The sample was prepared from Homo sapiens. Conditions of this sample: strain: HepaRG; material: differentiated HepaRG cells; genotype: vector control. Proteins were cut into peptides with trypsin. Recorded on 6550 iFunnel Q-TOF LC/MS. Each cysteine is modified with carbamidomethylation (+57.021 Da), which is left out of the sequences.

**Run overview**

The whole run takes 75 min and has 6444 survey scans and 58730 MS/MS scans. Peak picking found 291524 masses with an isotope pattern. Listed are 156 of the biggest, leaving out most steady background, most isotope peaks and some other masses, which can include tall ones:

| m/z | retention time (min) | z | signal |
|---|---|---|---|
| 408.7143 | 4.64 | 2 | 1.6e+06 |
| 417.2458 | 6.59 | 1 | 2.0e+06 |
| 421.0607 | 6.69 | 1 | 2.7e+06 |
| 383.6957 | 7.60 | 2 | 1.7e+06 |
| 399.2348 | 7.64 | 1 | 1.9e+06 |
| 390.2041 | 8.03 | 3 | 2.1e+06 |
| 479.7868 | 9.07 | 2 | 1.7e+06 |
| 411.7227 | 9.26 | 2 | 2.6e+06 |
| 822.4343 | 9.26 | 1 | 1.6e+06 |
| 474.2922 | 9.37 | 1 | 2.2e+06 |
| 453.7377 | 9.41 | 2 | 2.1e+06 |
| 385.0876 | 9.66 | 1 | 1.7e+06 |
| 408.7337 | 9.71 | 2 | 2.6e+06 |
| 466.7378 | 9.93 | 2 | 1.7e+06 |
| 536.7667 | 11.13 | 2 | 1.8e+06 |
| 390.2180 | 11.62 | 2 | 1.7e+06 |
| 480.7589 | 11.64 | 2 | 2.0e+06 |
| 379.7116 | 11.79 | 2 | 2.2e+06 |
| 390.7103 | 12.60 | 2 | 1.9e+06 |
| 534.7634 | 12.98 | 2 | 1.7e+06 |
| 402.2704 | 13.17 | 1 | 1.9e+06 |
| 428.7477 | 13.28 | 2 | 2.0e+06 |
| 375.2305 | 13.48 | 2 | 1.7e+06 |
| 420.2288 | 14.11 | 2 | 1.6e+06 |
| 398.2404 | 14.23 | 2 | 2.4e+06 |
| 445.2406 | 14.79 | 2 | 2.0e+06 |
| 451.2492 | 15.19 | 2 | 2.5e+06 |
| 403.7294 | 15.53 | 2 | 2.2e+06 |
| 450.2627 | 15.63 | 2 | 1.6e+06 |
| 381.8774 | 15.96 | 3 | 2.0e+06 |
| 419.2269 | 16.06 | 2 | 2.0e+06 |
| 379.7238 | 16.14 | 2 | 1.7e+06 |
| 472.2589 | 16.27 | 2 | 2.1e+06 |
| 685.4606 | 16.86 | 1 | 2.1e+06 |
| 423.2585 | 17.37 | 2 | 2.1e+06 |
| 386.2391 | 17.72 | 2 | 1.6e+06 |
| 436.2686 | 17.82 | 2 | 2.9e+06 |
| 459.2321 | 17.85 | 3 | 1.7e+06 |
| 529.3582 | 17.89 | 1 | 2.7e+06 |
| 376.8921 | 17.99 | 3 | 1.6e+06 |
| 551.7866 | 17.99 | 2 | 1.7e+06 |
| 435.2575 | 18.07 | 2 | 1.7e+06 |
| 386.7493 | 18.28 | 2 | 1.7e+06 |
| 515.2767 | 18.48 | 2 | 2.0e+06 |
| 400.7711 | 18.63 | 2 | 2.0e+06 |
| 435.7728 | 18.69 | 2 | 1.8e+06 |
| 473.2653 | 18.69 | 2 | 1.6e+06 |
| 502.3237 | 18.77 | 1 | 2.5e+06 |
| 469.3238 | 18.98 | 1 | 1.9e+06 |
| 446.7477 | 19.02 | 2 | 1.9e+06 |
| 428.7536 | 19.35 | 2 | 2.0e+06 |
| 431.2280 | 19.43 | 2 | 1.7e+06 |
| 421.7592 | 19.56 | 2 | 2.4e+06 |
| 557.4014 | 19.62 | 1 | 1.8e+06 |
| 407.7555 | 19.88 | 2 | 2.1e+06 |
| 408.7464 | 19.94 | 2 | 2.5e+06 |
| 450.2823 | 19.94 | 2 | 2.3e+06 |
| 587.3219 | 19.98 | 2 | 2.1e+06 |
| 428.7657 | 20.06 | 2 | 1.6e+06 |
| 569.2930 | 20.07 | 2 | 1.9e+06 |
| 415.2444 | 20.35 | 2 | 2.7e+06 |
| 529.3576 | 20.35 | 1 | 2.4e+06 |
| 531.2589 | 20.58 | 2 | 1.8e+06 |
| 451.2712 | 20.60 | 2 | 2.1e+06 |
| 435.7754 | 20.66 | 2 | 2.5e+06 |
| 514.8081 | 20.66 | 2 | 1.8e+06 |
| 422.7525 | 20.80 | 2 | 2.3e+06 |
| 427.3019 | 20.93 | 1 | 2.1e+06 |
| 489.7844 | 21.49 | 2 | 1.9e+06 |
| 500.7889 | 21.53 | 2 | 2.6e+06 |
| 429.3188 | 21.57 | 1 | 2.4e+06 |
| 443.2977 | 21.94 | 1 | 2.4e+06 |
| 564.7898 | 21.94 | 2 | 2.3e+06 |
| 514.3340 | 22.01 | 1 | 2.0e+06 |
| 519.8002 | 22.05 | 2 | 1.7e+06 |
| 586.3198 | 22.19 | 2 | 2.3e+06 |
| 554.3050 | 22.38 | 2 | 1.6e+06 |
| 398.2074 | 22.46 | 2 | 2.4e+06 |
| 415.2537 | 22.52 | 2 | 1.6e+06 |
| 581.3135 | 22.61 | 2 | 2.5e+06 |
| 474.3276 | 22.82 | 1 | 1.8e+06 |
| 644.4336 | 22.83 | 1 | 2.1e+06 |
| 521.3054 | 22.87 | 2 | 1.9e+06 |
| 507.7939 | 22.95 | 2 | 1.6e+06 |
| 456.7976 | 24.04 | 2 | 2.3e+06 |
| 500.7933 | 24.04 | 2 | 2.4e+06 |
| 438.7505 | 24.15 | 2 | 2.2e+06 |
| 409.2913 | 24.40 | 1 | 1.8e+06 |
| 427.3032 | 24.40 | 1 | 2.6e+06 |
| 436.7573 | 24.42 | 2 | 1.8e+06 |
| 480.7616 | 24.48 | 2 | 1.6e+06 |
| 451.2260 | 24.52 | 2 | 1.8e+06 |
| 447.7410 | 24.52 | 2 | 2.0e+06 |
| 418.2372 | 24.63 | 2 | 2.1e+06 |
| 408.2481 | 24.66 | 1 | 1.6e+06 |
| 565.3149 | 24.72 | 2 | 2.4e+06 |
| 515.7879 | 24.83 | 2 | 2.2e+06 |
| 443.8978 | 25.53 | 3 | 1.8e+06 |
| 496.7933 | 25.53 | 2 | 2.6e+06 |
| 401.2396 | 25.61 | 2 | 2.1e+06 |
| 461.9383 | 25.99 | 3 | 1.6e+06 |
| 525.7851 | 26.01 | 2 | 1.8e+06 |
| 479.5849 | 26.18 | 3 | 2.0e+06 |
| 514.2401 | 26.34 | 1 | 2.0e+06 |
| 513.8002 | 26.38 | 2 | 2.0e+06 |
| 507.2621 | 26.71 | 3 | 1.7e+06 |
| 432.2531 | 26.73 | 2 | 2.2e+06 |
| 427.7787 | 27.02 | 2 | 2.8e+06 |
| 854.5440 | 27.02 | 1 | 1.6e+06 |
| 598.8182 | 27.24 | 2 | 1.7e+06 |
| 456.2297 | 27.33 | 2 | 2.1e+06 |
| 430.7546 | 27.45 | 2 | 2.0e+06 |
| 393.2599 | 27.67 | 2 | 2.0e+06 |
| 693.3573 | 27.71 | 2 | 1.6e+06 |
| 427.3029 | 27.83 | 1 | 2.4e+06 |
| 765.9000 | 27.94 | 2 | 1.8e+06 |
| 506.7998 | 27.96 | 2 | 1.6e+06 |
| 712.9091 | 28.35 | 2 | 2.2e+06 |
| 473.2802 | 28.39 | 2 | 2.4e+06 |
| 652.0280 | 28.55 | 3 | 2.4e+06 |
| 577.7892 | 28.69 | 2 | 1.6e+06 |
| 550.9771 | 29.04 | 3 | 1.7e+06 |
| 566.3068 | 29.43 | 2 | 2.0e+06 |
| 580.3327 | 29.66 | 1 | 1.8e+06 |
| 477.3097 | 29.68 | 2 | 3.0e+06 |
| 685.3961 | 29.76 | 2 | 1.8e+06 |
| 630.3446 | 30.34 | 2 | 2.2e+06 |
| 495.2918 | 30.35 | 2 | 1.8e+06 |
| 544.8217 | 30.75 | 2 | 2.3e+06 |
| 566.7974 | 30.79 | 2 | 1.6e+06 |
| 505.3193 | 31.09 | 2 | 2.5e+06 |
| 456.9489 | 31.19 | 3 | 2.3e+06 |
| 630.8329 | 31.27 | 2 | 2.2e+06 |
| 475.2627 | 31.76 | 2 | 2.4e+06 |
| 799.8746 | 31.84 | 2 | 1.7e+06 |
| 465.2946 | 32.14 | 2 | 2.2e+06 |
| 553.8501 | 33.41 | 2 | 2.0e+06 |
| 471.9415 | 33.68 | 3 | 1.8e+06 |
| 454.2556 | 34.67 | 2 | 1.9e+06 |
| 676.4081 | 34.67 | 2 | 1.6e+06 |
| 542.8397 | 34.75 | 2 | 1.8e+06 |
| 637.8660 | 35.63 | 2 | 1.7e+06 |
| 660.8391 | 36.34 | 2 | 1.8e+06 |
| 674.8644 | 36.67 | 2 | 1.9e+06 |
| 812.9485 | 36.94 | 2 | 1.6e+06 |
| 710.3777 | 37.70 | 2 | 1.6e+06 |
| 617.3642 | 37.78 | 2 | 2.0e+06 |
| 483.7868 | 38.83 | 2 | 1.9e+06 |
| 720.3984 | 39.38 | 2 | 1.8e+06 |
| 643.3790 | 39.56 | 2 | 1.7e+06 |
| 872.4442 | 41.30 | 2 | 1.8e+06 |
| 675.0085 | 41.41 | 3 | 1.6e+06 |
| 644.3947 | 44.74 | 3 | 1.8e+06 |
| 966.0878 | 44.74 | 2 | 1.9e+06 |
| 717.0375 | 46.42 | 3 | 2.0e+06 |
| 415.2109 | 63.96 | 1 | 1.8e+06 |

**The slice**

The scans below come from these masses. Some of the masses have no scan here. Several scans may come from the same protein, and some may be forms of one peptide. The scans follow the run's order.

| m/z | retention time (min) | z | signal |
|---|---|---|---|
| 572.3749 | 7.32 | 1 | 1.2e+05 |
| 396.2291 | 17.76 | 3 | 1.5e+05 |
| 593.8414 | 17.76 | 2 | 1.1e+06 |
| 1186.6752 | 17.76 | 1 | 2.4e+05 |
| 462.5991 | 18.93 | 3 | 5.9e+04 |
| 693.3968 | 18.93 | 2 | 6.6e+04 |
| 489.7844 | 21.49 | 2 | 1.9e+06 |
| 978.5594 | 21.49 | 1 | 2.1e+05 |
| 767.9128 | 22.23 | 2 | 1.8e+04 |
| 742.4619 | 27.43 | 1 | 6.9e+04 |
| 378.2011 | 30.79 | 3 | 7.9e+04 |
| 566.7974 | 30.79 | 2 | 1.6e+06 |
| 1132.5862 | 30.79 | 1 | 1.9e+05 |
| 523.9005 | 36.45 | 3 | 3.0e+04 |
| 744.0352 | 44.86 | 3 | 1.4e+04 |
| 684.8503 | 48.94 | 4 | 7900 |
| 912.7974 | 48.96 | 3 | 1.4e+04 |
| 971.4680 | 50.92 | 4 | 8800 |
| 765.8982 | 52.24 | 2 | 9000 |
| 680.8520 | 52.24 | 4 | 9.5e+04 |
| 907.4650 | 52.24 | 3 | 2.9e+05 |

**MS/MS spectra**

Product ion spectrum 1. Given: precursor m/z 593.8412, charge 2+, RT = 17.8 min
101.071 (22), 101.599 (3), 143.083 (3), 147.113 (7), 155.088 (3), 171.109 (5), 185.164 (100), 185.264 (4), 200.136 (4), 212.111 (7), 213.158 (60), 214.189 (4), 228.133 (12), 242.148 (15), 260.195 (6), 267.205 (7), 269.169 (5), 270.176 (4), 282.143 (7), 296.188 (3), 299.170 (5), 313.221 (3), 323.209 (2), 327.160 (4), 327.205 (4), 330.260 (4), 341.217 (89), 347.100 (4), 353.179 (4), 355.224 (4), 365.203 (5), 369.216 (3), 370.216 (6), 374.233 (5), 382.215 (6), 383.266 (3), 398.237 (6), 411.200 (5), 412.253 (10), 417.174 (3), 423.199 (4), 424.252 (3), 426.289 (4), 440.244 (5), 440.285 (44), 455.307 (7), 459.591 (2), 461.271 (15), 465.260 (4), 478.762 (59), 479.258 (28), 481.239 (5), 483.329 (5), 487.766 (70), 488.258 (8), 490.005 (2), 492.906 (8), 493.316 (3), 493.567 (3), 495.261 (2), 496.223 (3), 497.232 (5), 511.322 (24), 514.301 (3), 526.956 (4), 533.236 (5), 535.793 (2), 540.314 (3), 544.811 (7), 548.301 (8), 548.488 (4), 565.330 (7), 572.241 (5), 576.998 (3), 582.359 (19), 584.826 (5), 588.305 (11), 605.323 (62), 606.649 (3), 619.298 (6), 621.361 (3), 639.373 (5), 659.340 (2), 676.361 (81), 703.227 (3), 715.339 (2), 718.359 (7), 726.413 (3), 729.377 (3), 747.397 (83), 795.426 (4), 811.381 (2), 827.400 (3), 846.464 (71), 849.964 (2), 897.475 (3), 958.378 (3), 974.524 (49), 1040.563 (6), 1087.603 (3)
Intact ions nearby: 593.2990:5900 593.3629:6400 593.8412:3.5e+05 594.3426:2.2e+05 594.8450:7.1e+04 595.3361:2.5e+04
Rank 1: VIQVAAGSSNLK, probability 0.99
Protein: Aldehyde dehydrogenase, mitochondrial (ALDH2, P05091)
Marked peaks: a2 (185.164), b3 (341.217), y8 (747.397), y7 (676.361), y9 (846.464), y10^2 (487.766), y6 (605.323), b2 (213.158), y10-18^2 (478.762), y10 (974.524), b4 (440.285), y10-17^2 (479.258), b5 (511.322), imm(Q) (101.071), b6 (582.359), y4 (461.271), IQ internal (242.148), QV internal (228.133), IQVA internal (412.253), y5 (548.301), b6-17 (565.330), y1 (147.113), b11 (1040.563), y2 (260.195), QVA internal (299.170), b7 (639.373), y3 (374.233), a5 (483.329), QV-28 internal (200.136), b9-18 (795.426), y11 (1087.603), y8-18 (729.377), b8 (726.413), a3 (313.221), AA internal (143.083), b5-18 (493.316), y7-17 (659.340), y11-17^2 (535.793), b3-18 (323.209)

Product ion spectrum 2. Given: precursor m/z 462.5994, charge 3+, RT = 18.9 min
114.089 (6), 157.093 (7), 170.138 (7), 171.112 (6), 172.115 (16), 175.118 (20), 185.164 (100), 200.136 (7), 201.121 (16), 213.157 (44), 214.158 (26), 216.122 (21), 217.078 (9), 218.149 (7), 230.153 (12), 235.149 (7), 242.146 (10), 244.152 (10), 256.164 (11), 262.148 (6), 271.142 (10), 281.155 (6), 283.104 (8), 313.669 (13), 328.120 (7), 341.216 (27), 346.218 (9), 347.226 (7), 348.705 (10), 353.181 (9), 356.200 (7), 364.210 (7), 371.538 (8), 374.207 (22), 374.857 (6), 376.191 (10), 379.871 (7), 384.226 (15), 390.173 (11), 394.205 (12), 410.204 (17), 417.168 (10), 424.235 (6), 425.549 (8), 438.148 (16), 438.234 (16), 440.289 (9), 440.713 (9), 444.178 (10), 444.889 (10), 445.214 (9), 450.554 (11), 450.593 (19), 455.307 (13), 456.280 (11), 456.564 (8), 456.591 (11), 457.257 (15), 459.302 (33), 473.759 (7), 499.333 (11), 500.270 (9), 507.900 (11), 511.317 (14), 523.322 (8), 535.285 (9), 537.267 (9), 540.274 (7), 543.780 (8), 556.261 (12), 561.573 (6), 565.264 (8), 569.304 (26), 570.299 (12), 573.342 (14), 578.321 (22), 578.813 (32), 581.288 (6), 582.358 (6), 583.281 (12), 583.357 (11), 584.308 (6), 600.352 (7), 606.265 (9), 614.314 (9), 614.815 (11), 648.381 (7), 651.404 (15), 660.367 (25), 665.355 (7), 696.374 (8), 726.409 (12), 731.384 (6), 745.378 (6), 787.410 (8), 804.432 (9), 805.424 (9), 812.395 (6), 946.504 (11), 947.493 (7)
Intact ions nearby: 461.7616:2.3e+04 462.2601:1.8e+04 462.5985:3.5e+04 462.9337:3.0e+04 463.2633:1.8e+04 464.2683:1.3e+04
Relative to scan 1, this peptide measures about 199.11 Da heavier. Recurring here: that scan's b2, b3, b4, b5, b6 and b8. Shifted by that mass: that scan's y1 to 346.218 (y2 here), y2 to 459.302 (y3 here), y3 to 573.342 (y4 here), y4 to 660.367 (y5 here), y6 to 804.432 (y7 here).
Rank 1: VIQVAAGSSNLK[+43.0058]R, probability 0.90
Protein: Aldehyde dehydrogenase, mitochondrial (ALDH2, P05091)
Marked peaks: a2 (185.164), b2 (213.157), y3 (459.302), y11-17^2 (578.813), b3 (341.216), y5 (660.367), y11-18^2 (578.321), y6^2 (374.207), y1 (175.118), y8^2 (438.234), b5 (511.317), y4 (573.342), y7-17^2 (394.205), b8 (726.409), y3^2 (230.153), precursor-18^3 (456.591), y9 (946.504), VAA internal (242.146), b4 (440.289), y2 (346.218), y7 (804.432), y7-17 (787.410), y9^2 (473.759), b6 (582.358)

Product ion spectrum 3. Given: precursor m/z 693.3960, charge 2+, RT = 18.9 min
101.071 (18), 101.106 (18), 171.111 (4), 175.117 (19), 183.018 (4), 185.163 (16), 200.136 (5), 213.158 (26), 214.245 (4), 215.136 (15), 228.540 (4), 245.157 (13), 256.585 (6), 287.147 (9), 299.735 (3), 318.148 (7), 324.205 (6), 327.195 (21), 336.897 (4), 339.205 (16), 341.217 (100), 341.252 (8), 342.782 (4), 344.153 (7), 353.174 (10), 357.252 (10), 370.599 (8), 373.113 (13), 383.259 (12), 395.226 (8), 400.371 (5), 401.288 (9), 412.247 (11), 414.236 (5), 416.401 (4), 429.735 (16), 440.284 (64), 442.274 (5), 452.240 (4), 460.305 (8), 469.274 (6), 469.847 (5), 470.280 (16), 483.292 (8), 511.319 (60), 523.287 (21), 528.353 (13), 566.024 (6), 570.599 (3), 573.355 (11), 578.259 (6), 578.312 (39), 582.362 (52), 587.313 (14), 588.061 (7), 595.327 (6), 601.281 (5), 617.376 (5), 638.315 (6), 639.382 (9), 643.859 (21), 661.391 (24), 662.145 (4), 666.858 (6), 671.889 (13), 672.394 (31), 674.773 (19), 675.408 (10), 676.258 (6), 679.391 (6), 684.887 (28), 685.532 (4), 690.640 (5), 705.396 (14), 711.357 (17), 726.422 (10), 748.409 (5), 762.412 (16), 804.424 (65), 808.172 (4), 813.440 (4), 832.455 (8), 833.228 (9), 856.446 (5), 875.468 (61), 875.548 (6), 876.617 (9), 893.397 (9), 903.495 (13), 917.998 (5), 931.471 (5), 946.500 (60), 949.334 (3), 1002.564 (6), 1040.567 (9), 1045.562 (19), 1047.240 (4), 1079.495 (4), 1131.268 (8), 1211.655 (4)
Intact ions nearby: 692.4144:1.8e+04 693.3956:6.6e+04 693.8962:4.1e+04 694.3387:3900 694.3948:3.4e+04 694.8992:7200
Same neutral mass as scan 2, in a different charge state and at about the same time. Recurring here: that scan's b3, b4, b5, b6, b8, y1, y7 and y9.
Rank 1: VIQVAAGSSNLK[+43.0058]R, probability 0.65
Protein: Aldehyde dehydrogenase, mitochondrial (ALDH2, P05091), if the peptide is right
Marked peaks: b3 (341.217), y7 (804.424), b4 (440.284), y8 (875.468), y9 (946.500), b5 (511.319), b6 (582.362), y11-18^2 (578.312), precursor-17^2 (684.887), b2 (213.158), y10^2 (523.287), y12^2 (643.859), y10 (1045.562), y1 (175.117), imm(Q) (101.071), a2 (185.163), y11^2 (587.313), b8 (726.422), b7 (639.382), b11 (1040.567), y3-17 (442.274), b12 (1211.655), b9 (813.440), VA internal (171.111)

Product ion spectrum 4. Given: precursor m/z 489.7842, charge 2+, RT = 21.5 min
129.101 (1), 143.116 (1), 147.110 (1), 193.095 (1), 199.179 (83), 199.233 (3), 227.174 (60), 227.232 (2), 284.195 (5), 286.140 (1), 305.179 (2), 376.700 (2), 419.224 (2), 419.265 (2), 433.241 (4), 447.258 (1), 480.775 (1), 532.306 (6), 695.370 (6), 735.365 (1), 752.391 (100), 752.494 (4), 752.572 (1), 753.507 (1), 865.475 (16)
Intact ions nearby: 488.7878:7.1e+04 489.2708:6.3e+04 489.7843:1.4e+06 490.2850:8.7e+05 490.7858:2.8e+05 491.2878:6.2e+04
Rank 1: ILGYINTGK, probability 0.99
Protein: Aldehyde dehydrogenase, mitochondrial (ALDH2, P05091)
Marked peaks: y7 (752.391), a2 (199.179), b2 (227.174), y8 (865.475), y5 (532.306), y6 (695.370), b3 (284.195), y8^2 (433.241), y4 (419.224), a4 (419.265), y3 (305.179), y7^2 (376.700), y1-18 (129.101), y7-17 (735.365), b4 (447.258), precursor-18^2 (480.775)

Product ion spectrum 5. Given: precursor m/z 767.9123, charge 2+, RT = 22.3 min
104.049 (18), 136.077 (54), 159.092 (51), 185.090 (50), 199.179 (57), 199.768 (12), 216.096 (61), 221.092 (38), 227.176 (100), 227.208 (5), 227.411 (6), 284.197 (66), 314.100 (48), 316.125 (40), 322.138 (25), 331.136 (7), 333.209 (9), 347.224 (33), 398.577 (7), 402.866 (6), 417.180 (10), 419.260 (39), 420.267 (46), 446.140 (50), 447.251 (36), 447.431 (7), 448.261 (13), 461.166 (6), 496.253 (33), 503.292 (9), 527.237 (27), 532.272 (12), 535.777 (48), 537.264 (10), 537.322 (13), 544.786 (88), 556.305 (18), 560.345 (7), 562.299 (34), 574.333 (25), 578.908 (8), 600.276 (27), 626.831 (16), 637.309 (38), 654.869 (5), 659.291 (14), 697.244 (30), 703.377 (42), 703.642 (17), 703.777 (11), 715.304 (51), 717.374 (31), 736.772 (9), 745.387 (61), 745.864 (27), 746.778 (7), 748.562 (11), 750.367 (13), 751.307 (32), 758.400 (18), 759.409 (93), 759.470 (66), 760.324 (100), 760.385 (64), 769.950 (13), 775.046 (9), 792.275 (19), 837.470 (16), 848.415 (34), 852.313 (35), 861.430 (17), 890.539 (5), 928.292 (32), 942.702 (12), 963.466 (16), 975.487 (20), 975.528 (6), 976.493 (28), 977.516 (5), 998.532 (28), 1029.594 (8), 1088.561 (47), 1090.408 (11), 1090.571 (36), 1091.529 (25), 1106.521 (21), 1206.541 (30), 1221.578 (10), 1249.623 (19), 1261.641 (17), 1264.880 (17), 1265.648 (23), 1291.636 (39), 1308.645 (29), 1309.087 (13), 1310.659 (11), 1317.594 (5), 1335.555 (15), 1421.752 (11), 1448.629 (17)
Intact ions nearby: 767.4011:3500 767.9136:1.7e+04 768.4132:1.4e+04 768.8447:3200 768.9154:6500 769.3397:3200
Compared with scan 4, the neutral mass is about 556.26 Da heavier. Shared peaks include that scan's b2 and b3. Shifted by that mass: scan 4's y3 to 861.430 (y8 here), y4 to 975.487 (y9 here), y5 to 1088.561 (y10 here), y7 to 1308.645 (y12 here), y8 to 1421.752 (y13 here).
Rank 1: ILGYINTGK[+43.0058]QEGAK, probability 0.80; else ILGYINTGKQEGAK[+43.0058], probability 0.10
Too few site-determining ions to place the modification firmly.
Protein: Aldehyde dehydrogenase, mitochondrial (ALDH2, P05091)
Marked peaks for the first candidate: b2 (227.176), precursor-17^2 (759.409), y10^2 (544.786), b3 (284.197), y7 (760.385), a2 (199.179), imm(Y) (136.077), y10-18^2 (535.777), y10 (1088.561), y6 (703.377), y12-17 (1291.636), y12 (1308.645), y9 (975.487), b7-17 (758.400), y8 (861.430), y5 (532.272), y13 (1421.752), b5 (560.345)

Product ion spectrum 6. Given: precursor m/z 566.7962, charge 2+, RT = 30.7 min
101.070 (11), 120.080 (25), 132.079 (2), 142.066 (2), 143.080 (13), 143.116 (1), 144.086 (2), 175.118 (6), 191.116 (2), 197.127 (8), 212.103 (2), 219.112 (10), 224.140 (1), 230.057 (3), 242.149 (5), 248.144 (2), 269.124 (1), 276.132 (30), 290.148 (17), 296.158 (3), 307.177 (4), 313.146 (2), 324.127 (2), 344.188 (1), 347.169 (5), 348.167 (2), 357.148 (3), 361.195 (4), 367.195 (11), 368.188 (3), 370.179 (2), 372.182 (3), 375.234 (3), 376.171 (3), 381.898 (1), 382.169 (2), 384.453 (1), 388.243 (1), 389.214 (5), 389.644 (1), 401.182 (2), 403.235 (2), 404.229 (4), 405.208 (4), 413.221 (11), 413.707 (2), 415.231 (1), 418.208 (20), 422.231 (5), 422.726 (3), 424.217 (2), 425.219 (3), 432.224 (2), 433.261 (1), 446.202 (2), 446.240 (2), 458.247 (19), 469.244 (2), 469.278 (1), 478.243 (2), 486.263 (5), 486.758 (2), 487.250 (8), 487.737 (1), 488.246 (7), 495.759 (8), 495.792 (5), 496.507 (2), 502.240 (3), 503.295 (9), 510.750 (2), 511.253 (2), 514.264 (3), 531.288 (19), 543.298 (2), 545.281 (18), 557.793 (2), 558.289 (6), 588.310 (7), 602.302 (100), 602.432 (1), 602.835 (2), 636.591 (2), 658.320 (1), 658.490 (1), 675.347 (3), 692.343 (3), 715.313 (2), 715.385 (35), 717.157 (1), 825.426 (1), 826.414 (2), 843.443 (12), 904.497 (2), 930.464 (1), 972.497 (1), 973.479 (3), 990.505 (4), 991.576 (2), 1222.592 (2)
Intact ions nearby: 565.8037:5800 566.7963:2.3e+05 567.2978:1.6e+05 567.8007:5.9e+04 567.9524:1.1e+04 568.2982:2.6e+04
Rank 1: AAFQLGSPWR, probability 0.99
Protein: Aldehyde dehydrogenase, mitochondrial (ALDH2, P05091)
Marked peaks: y5 (602.302), y6 (715.385), FQ internal (276.132), imm(F) (120.080), b4 (418.208), y3 (458.247), b5 (531.288), y4 (545.281), b3 (290.148), b2 (143.080), y7 (843.443), y7-18^2 (413.221), imm(Q) (101.070), AF internal (219.112), a5 (503.295), y8^2 (495.759), y8-17^2 (487.250), b6 (588.310), y1 (175.118), precursor-17^2 (558.289), AFQ internal (347.169), y7^2 (422.231), FQL internal (389.214), QL internal (242.149), y8 (990.505), y2 (361.195), b5-17 (514.264), b7 (675.347), y8-17 (973.479), y7-17^2 (413.707), y7-17 (826.414), y8-18^2 (486.758), AF-28 internal (191.116), precursor-18^2 (557.793), FQLG internal (446.240), b4-17 (401.182), b7-17 (658.320), y8-18 (972.497), y7-18 (825.426)

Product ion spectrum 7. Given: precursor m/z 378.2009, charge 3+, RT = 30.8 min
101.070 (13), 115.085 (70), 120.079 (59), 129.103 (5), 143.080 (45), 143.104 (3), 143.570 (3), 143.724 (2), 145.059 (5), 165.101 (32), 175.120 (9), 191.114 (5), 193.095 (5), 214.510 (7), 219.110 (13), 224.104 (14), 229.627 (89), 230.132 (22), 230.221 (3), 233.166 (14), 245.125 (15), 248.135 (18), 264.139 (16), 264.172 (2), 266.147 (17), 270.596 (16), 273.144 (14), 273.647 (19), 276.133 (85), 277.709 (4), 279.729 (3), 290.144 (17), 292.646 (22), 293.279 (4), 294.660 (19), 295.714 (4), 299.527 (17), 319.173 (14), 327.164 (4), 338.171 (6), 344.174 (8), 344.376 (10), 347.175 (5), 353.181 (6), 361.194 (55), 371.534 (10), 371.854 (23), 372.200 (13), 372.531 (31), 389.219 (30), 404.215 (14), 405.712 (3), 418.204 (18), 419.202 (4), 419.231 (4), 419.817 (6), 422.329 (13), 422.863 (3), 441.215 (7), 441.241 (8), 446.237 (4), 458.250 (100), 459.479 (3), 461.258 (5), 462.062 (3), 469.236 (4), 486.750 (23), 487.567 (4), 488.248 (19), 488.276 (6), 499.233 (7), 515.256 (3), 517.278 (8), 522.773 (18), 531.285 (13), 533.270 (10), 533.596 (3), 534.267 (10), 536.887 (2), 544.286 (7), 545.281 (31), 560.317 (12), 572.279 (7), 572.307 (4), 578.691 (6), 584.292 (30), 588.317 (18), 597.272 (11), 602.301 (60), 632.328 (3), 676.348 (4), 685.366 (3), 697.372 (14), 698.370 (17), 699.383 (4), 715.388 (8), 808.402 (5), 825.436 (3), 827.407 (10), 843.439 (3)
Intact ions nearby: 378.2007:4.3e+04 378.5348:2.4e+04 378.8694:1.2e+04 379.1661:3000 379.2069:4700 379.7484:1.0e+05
The same neutral mass as scan 6, at another charge and at about the same time. Recurring here: that scan's b6, y1, y2, y3, y4, y5, y6 and y7.
Rank 1: AAFQLGSPWR, probability 0.99
Protein: Aldehyde dehydrogenase, mitochondrial (ALDH2, P05091)
Marked peaks: y3 (458.250), y3^2 (229.627), FQ internal (276.133), a2 (115.085), y5 (602.301), imm(F) (120.079), y2 (361.194), b2 (143.080), y4 (545.281), precursor-17^3 (372.531), FQL internal (389.219), y5-18 (584.292), y8-18^2 (486.750), y5-18^2 (292.646), y9-17^2 (522.773), b6 (588.317), b4 (418.204), y6-17 (698.370), b3 (290.144), y4-18^2 (264.139), y4^2 (273.144), y6-18 (697.372), imm(Q) (101.070), precursor-18^3 (372.200), AF internal (219.110), b5 (531.285), a6 (560.317), y1 (175.120), y2-17 (344.174), y6 (715.388), y3-17 (441.215), GS internal (145.059), FQLG internal (446.237), y7 (843.439), y7-18 (825.436)

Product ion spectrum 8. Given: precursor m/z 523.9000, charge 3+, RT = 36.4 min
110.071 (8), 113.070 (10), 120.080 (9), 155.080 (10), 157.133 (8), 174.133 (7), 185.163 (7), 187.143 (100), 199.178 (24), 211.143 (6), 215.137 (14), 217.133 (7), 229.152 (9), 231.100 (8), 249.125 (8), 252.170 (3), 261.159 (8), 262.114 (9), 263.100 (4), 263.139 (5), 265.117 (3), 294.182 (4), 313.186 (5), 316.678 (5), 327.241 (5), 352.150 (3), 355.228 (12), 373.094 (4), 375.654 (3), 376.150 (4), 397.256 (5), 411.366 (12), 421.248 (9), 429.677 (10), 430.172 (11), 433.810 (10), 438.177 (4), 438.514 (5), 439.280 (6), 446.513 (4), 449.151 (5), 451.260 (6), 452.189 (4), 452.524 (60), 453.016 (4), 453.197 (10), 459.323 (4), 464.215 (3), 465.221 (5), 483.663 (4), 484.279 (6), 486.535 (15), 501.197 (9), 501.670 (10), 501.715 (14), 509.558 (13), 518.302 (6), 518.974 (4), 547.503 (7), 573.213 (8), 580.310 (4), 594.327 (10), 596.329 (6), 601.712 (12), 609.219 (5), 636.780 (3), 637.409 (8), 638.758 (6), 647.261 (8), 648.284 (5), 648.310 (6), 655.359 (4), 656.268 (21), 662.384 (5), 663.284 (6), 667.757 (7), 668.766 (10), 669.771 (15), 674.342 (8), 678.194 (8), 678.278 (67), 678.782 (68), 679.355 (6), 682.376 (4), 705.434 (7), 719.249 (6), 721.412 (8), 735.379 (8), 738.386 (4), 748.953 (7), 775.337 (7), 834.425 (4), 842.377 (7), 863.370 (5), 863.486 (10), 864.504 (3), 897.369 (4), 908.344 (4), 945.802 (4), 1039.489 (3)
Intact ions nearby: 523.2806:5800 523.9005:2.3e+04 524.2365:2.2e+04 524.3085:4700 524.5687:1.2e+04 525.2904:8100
Rank 1: no peptide assigned

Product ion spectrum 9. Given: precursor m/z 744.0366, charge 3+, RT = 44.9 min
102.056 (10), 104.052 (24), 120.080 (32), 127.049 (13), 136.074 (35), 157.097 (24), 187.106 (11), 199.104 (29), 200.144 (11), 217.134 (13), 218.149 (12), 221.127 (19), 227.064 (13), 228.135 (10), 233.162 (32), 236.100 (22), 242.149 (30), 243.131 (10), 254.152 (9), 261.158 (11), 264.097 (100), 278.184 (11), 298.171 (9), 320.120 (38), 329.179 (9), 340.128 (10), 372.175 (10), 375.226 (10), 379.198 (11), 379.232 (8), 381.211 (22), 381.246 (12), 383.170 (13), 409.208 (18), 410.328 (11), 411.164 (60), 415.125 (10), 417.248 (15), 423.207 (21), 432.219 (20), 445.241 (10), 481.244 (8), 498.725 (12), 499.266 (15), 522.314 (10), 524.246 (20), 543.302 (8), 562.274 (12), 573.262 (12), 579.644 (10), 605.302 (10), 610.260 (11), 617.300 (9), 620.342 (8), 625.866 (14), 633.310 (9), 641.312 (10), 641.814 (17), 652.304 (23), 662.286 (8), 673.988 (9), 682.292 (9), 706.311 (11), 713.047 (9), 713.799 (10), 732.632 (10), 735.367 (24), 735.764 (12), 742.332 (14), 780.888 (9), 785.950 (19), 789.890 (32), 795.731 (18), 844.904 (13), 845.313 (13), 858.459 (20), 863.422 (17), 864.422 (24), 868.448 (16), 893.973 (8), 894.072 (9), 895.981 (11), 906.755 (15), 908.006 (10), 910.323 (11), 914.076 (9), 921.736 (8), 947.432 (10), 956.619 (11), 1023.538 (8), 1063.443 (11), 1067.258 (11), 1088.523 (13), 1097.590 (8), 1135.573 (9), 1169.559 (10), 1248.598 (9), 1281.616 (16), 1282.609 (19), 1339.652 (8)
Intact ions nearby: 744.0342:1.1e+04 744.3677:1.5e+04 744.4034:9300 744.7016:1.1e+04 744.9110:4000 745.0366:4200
Rank 1: [+43.0058]-GYFIQPTVFGDVQDGMTIAK, probability 0.40
Protein: Aldehyde dehydrogenase, mitochondrial (ALDH2, P05091), if the peptide is right
Marked peaks: b2 (264.097), b3 (411.164), FGD internal (320.120), imm(Y) (136.074), imm(F) (120.080), y15^2 (789.890), y7 (735.367), imm(M) (104.052), b5 (652.304), a2 (236.100), y8-18^2 (423.207), y8^2 (432.219), b4 (524.246), y12+i (1282.609), y8 (863.422), y12 (1281.616), a3 (383.170), y16-18^2 (844.904), y2 (218.149), PTVF internal (445.241), y12^2 (641.312), b10-18 (1135.573), y15-18^2 (780.888), y6 (620.342)

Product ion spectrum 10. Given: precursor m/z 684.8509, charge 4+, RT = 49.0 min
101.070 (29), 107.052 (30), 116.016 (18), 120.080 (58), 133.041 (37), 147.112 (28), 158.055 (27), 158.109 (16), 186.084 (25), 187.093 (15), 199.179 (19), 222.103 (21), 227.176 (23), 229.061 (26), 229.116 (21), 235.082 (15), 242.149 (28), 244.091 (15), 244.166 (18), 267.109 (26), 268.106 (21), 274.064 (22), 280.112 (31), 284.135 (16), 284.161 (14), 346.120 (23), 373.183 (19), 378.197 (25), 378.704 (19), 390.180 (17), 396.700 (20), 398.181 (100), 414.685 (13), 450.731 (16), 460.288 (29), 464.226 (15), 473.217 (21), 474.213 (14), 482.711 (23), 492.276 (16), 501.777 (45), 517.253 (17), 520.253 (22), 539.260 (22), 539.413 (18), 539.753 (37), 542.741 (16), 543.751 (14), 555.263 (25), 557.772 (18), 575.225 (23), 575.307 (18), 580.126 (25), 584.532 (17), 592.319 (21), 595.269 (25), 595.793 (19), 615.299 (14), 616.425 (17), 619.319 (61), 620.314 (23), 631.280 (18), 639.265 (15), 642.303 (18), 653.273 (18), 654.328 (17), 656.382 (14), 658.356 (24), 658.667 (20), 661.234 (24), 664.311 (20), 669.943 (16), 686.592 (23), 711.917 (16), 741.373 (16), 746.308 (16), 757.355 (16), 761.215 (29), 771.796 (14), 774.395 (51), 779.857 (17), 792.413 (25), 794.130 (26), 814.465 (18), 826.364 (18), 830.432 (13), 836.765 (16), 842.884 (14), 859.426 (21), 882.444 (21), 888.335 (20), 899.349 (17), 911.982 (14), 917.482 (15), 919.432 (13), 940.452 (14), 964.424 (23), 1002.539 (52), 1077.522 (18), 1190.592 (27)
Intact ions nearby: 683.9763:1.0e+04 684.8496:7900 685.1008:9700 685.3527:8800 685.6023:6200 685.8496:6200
Rank 1: HEPVGVCGQIIPWNFPLLM[+15.9949]QAWK, probability 0.98
Protein: Aldehyde dehydrogenase, mitochondrial (ALDH2, P05091)
Marked peaks: PWN internal (398.181), b6 (619.319), imm(F) (120.080), y8 (1002.539), y8^2 (501.777), imm(C(cam)) (133.041), imm(Q) (101.070), y1 (147.112), b11 (1190.592), b2 (267.109), y6 (792.413), b9 (964.424), b9^2 (482.711), b10^2 (539.260), b5 (520.253), b15-17^2 (859.426), y6^2 (396.700), b11^2 (595.793), b10 (1077.522), y9^2 (575.307), PWNFP internal (642.303), b7^2 (390.180), b9-17^2 (474.213), y13^2 (830.432)

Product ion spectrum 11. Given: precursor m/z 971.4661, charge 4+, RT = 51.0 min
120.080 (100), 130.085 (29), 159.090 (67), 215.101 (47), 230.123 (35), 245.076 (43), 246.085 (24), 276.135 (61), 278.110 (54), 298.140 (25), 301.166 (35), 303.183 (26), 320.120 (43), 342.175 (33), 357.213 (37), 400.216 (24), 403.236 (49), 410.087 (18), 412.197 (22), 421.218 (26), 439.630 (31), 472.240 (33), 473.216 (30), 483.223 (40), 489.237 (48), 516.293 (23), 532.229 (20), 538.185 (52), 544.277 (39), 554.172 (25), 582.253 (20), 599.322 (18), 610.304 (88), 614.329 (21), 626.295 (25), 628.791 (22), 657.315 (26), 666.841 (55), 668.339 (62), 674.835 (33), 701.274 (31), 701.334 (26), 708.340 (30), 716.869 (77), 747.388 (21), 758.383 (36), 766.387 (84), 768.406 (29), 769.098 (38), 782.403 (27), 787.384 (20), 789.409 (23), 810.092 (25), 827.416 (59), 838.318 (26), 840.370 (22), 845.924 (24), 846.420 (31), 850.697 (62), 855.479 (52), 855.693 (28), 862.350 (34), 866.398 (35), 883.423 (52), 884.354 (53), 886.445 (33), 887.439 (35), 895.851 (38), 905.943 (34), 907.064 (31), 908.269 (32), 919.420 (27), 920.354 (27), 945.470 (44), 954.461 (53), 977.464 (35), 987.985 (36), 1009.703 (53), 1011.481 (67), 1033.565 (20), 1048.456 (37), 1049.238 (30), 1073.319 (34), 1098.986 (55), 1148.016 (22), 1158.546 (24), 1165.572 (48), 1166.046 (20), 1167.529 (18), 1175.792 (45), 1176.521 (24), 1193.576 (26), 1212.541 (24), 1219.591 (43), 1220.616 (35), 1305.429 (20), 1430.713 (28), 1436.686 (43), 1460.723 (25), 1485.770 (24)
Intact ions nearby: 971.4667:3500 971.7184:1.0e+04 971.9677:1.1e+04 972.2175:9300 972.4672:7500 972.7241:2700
Rank 1: DLDKANYLSQALQAGTVWVNCYDVFGAQSPFGGYK, probability 0.90
Protein: Aldehyde dehydrogenase, mitochondrial (ALDH2, P05091)
Marked peaks: imm(F) (120.080), b11^2 (610.304), b14^2 (766.387), imm(W) (159.090), y10 (1011.481), y6 (668.339), FGA internal (276.135), b12^2 (666.841), GGY internal (278.110), y9 (954.461), y8 (883.423), b21-18^2 (1165.572), b25^2 (1436.686), b11 (1219.591), LDK internal (357.213), b18^2 (987.985), y8-17 (866.398), b17-17^2 (886.445), b4 (472.240), y1-17 (130.085), b6 (657.315), b13 (1460.723), LSQA internal (400.216), y11 (1158.546), y21^2 (1176.521), y20^2 (1148.016), b21-17^2 (1166.046), y21-18^2 (1167.529)

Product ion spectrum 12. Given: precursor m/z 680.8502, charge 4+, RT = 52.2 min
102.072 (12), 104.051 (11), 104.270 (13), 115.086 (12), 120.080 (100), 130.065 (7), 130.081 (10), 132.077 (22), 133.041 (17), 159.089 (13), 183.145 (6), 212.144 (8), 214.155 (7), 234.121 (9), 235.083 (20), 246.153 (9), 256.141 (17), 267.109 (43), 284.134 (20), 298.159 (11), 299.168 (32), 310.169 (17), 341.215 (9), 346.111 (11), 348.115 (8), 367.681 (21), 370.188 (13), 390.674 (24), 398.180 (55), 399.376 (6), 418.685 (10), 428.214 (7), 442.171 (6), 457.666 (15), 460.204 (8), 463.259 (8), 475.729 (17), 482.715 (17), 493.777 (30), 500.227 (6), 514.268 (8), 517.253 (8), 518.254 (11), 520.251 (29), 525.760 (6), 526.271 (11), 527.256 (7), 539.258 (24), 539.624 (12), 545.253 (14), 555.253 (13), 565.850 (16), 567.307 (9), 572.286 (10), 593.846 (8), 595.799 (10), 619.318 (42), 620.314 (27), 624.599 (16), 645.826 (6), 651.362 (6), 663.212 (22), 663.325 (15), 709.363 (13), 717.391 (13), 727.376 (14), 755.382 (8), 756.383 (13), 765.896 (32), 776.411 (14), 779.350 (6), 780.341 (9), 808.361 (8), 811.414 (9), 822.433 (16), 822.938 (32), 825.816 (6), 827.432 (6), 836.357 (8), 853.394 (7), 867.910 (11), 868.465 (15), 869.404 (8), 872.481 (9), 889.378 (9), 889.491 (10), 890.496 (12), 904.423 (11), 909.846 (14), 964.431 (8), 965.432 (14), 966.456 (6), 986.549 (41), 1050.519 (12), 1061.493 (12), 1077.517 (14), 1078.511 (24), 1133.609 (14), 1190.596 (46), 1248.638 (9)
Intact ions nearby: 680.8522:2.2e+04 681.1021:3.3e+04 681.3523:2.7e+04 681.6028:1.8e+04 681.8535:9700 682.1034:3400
Against scan 10, this peptide measures about 16.00 Da lighter. Shared peaks include that scan's b5, b6, b9, b9^2, b10, b10^2, b11 and b11^2. Moved by the same mass, divided by the ion's charge: scan 10's y6 to 776.411, y8 to 986.549, y8^2 to 493.777, y9^2 to 567.307, y13^2 to 822.433.
Rank 1: HEPVGVCGQIIPWNFPLLMQAWK, probability 0.99
Protein: Aldehyde dehydrogenase, mitochondrial (ALDH2, P05091)
Marked peaks: imm(F) (120.080), PWN internal (398.180), b11 (1190.596), b2 (267.109), b6 (619.318), y8 (986.549), GQI internal (299.168), y12^2 (765.896), y8^2 (493.777), b5 (520.251), b10^2 (539.258), b9^2 (482.715), b6^2 (310.169), imm(C(cam)) (133.041), y13^2 (822.433), y5 (663.325), PWNF internal (545.253), y6 (776.411), b10 (1077.517), y9 (1133.609), imm(M) (104.051), b15^2 (867.910), b8^2 (418.685), b11^2 (595.799), y7 (889.491), y9^2 (567.307), y7-17 (872.481), PWNFPL internal (755.382), b8 (836.357), b9 (964.431), b7 (779.350)

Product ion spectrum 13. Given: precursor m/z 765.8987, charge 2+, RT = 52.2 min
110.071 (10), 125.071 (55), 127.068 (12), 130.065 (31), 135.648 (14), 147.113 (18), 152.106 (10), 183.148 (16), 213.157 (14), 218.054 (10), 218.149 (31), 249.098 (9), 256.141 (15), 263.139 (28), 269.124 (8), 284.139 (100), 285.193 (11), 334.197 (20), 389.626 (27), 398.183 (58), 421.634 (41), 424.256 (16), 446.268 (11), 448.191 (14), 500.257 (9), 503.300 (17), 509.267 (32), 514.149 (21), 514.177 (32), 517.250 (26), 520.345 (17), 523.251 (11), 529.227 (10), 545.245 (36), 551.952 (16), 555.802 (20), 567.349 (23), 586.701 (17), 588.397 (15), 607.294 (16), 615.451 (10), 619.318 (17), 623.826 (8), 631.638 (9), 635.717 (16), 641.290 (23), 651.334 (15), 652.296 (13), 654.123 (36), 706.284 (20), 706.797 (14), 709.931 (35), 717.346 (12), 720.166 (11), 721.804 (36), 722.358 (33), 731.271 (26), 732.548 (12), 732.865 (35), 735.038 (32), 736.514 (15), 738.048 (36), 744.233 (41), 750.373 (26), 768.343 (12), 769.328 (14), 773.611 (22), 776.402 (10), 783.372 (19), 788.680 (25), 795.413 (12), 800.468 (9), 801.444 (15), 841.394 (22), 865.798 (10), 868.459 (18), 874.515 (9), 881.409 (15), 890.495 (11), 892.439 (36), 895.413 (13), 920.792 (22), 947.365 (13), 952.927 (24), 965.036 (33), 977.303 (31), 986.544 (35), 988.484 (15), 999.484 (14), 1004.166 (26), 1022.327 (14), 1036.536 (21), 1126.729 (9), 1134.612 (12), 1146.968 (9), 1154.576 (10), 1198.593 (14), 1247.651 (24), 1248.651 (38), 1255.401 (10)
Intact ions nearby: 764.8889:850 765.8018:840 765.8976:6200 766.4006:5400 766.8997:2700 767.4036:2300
Rank 1: PWNFPLLMQAWK, probability 0.99
Protein: Aldehyde dehydrogenase, mitochondrial (ALDH2, P05091)
Marked peaks: b2 (284.139), b3 (398.183), b4 (545.245), y8 (986.544), a4 (517.250), y10 (1247.651), b7 (868.459), y1 (147.113), a2 (256.141), b10 (1198.593), y6 (776.402)

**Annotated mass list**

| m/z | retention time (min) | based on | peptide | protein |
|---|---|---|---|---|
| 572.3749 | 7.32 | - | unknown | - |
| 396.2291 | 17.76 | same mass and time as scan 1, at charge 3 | VIQVAAGSSNLK | ALDH2 |
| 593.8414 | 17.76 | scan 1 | VIQVAAGSSNLK | ALDH2 |
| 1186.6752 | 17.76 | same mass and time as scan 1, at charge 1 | VIQVAAGSSNLK | ALDH2 |
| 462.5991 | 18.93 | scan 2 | VIQVAAGSSNLK[+43.0058]R | ALDH2 |
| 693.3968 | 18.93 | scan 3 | VIQVAAGSSNLK[+43.0058]R (uncertain) | ALDH2, if the peptide is right |
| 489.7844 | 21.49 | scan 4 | ILGYINTGK | ALDH2 |
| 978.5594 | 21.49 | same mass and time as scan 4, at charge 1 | ILGYINTGK | ALDH2 |
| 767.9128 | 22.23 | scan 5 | ILGYINTGK[+43.0058]QEGAK (site uncertain) | ALDH2 |
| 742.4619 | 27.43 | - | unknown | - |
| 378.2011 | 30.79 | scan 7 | AAFQLGSPWR | ALDH2 |
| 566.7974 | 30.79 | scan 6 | AAFQLGSPWR | ALDH2 |
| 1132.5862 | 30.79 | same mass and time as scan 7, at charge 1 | AAFQLGSPWR | ALDH2 |
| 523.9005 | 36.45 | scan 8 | unknown | - |
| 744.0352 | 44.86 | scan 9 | [+43.0058]-GYFIQPTVFGDVQDGMTIAK (only a guess) | ALDH2, if the peptide is right |
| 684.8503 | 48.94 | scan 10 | HEPVGVCGQIIPWNFPLLM[+15.9949]QAWK | ALDH2 |
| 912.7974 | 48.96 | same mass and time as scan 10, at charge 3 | HEPVGVCGQIIPWNFPLLM[+15.9949]QAWK | ALDH2 |
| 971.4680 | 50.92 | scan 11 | DLDKANYLSQALQAGTVWVNCYDVFGAQSPFGGYK | ALDH2 |
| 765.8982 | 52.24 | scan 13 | PWNFPLLMQAWK | ALDH2 |
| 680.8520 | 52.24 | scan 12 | HEPVGVCGQIIPWNFPLLMQAWK | ALDH2 |
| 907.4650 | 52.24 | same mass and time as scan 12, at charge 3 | HEPVGVCGQIIPWNFPLLMQAWK | ALDH2 |

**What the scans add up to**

- Scans 1, 2, 4, 5, 6, 7, 10, 11, 12 and 13: 8 peptides of Aldehyde dehydrogenase, mitochondrial (ALDH2, P05091). These scans cover residues 85-94, 173-195, 269-281, 370-383 and 452-486 of its 517 residues. Scans 3 and 9 may belong here too.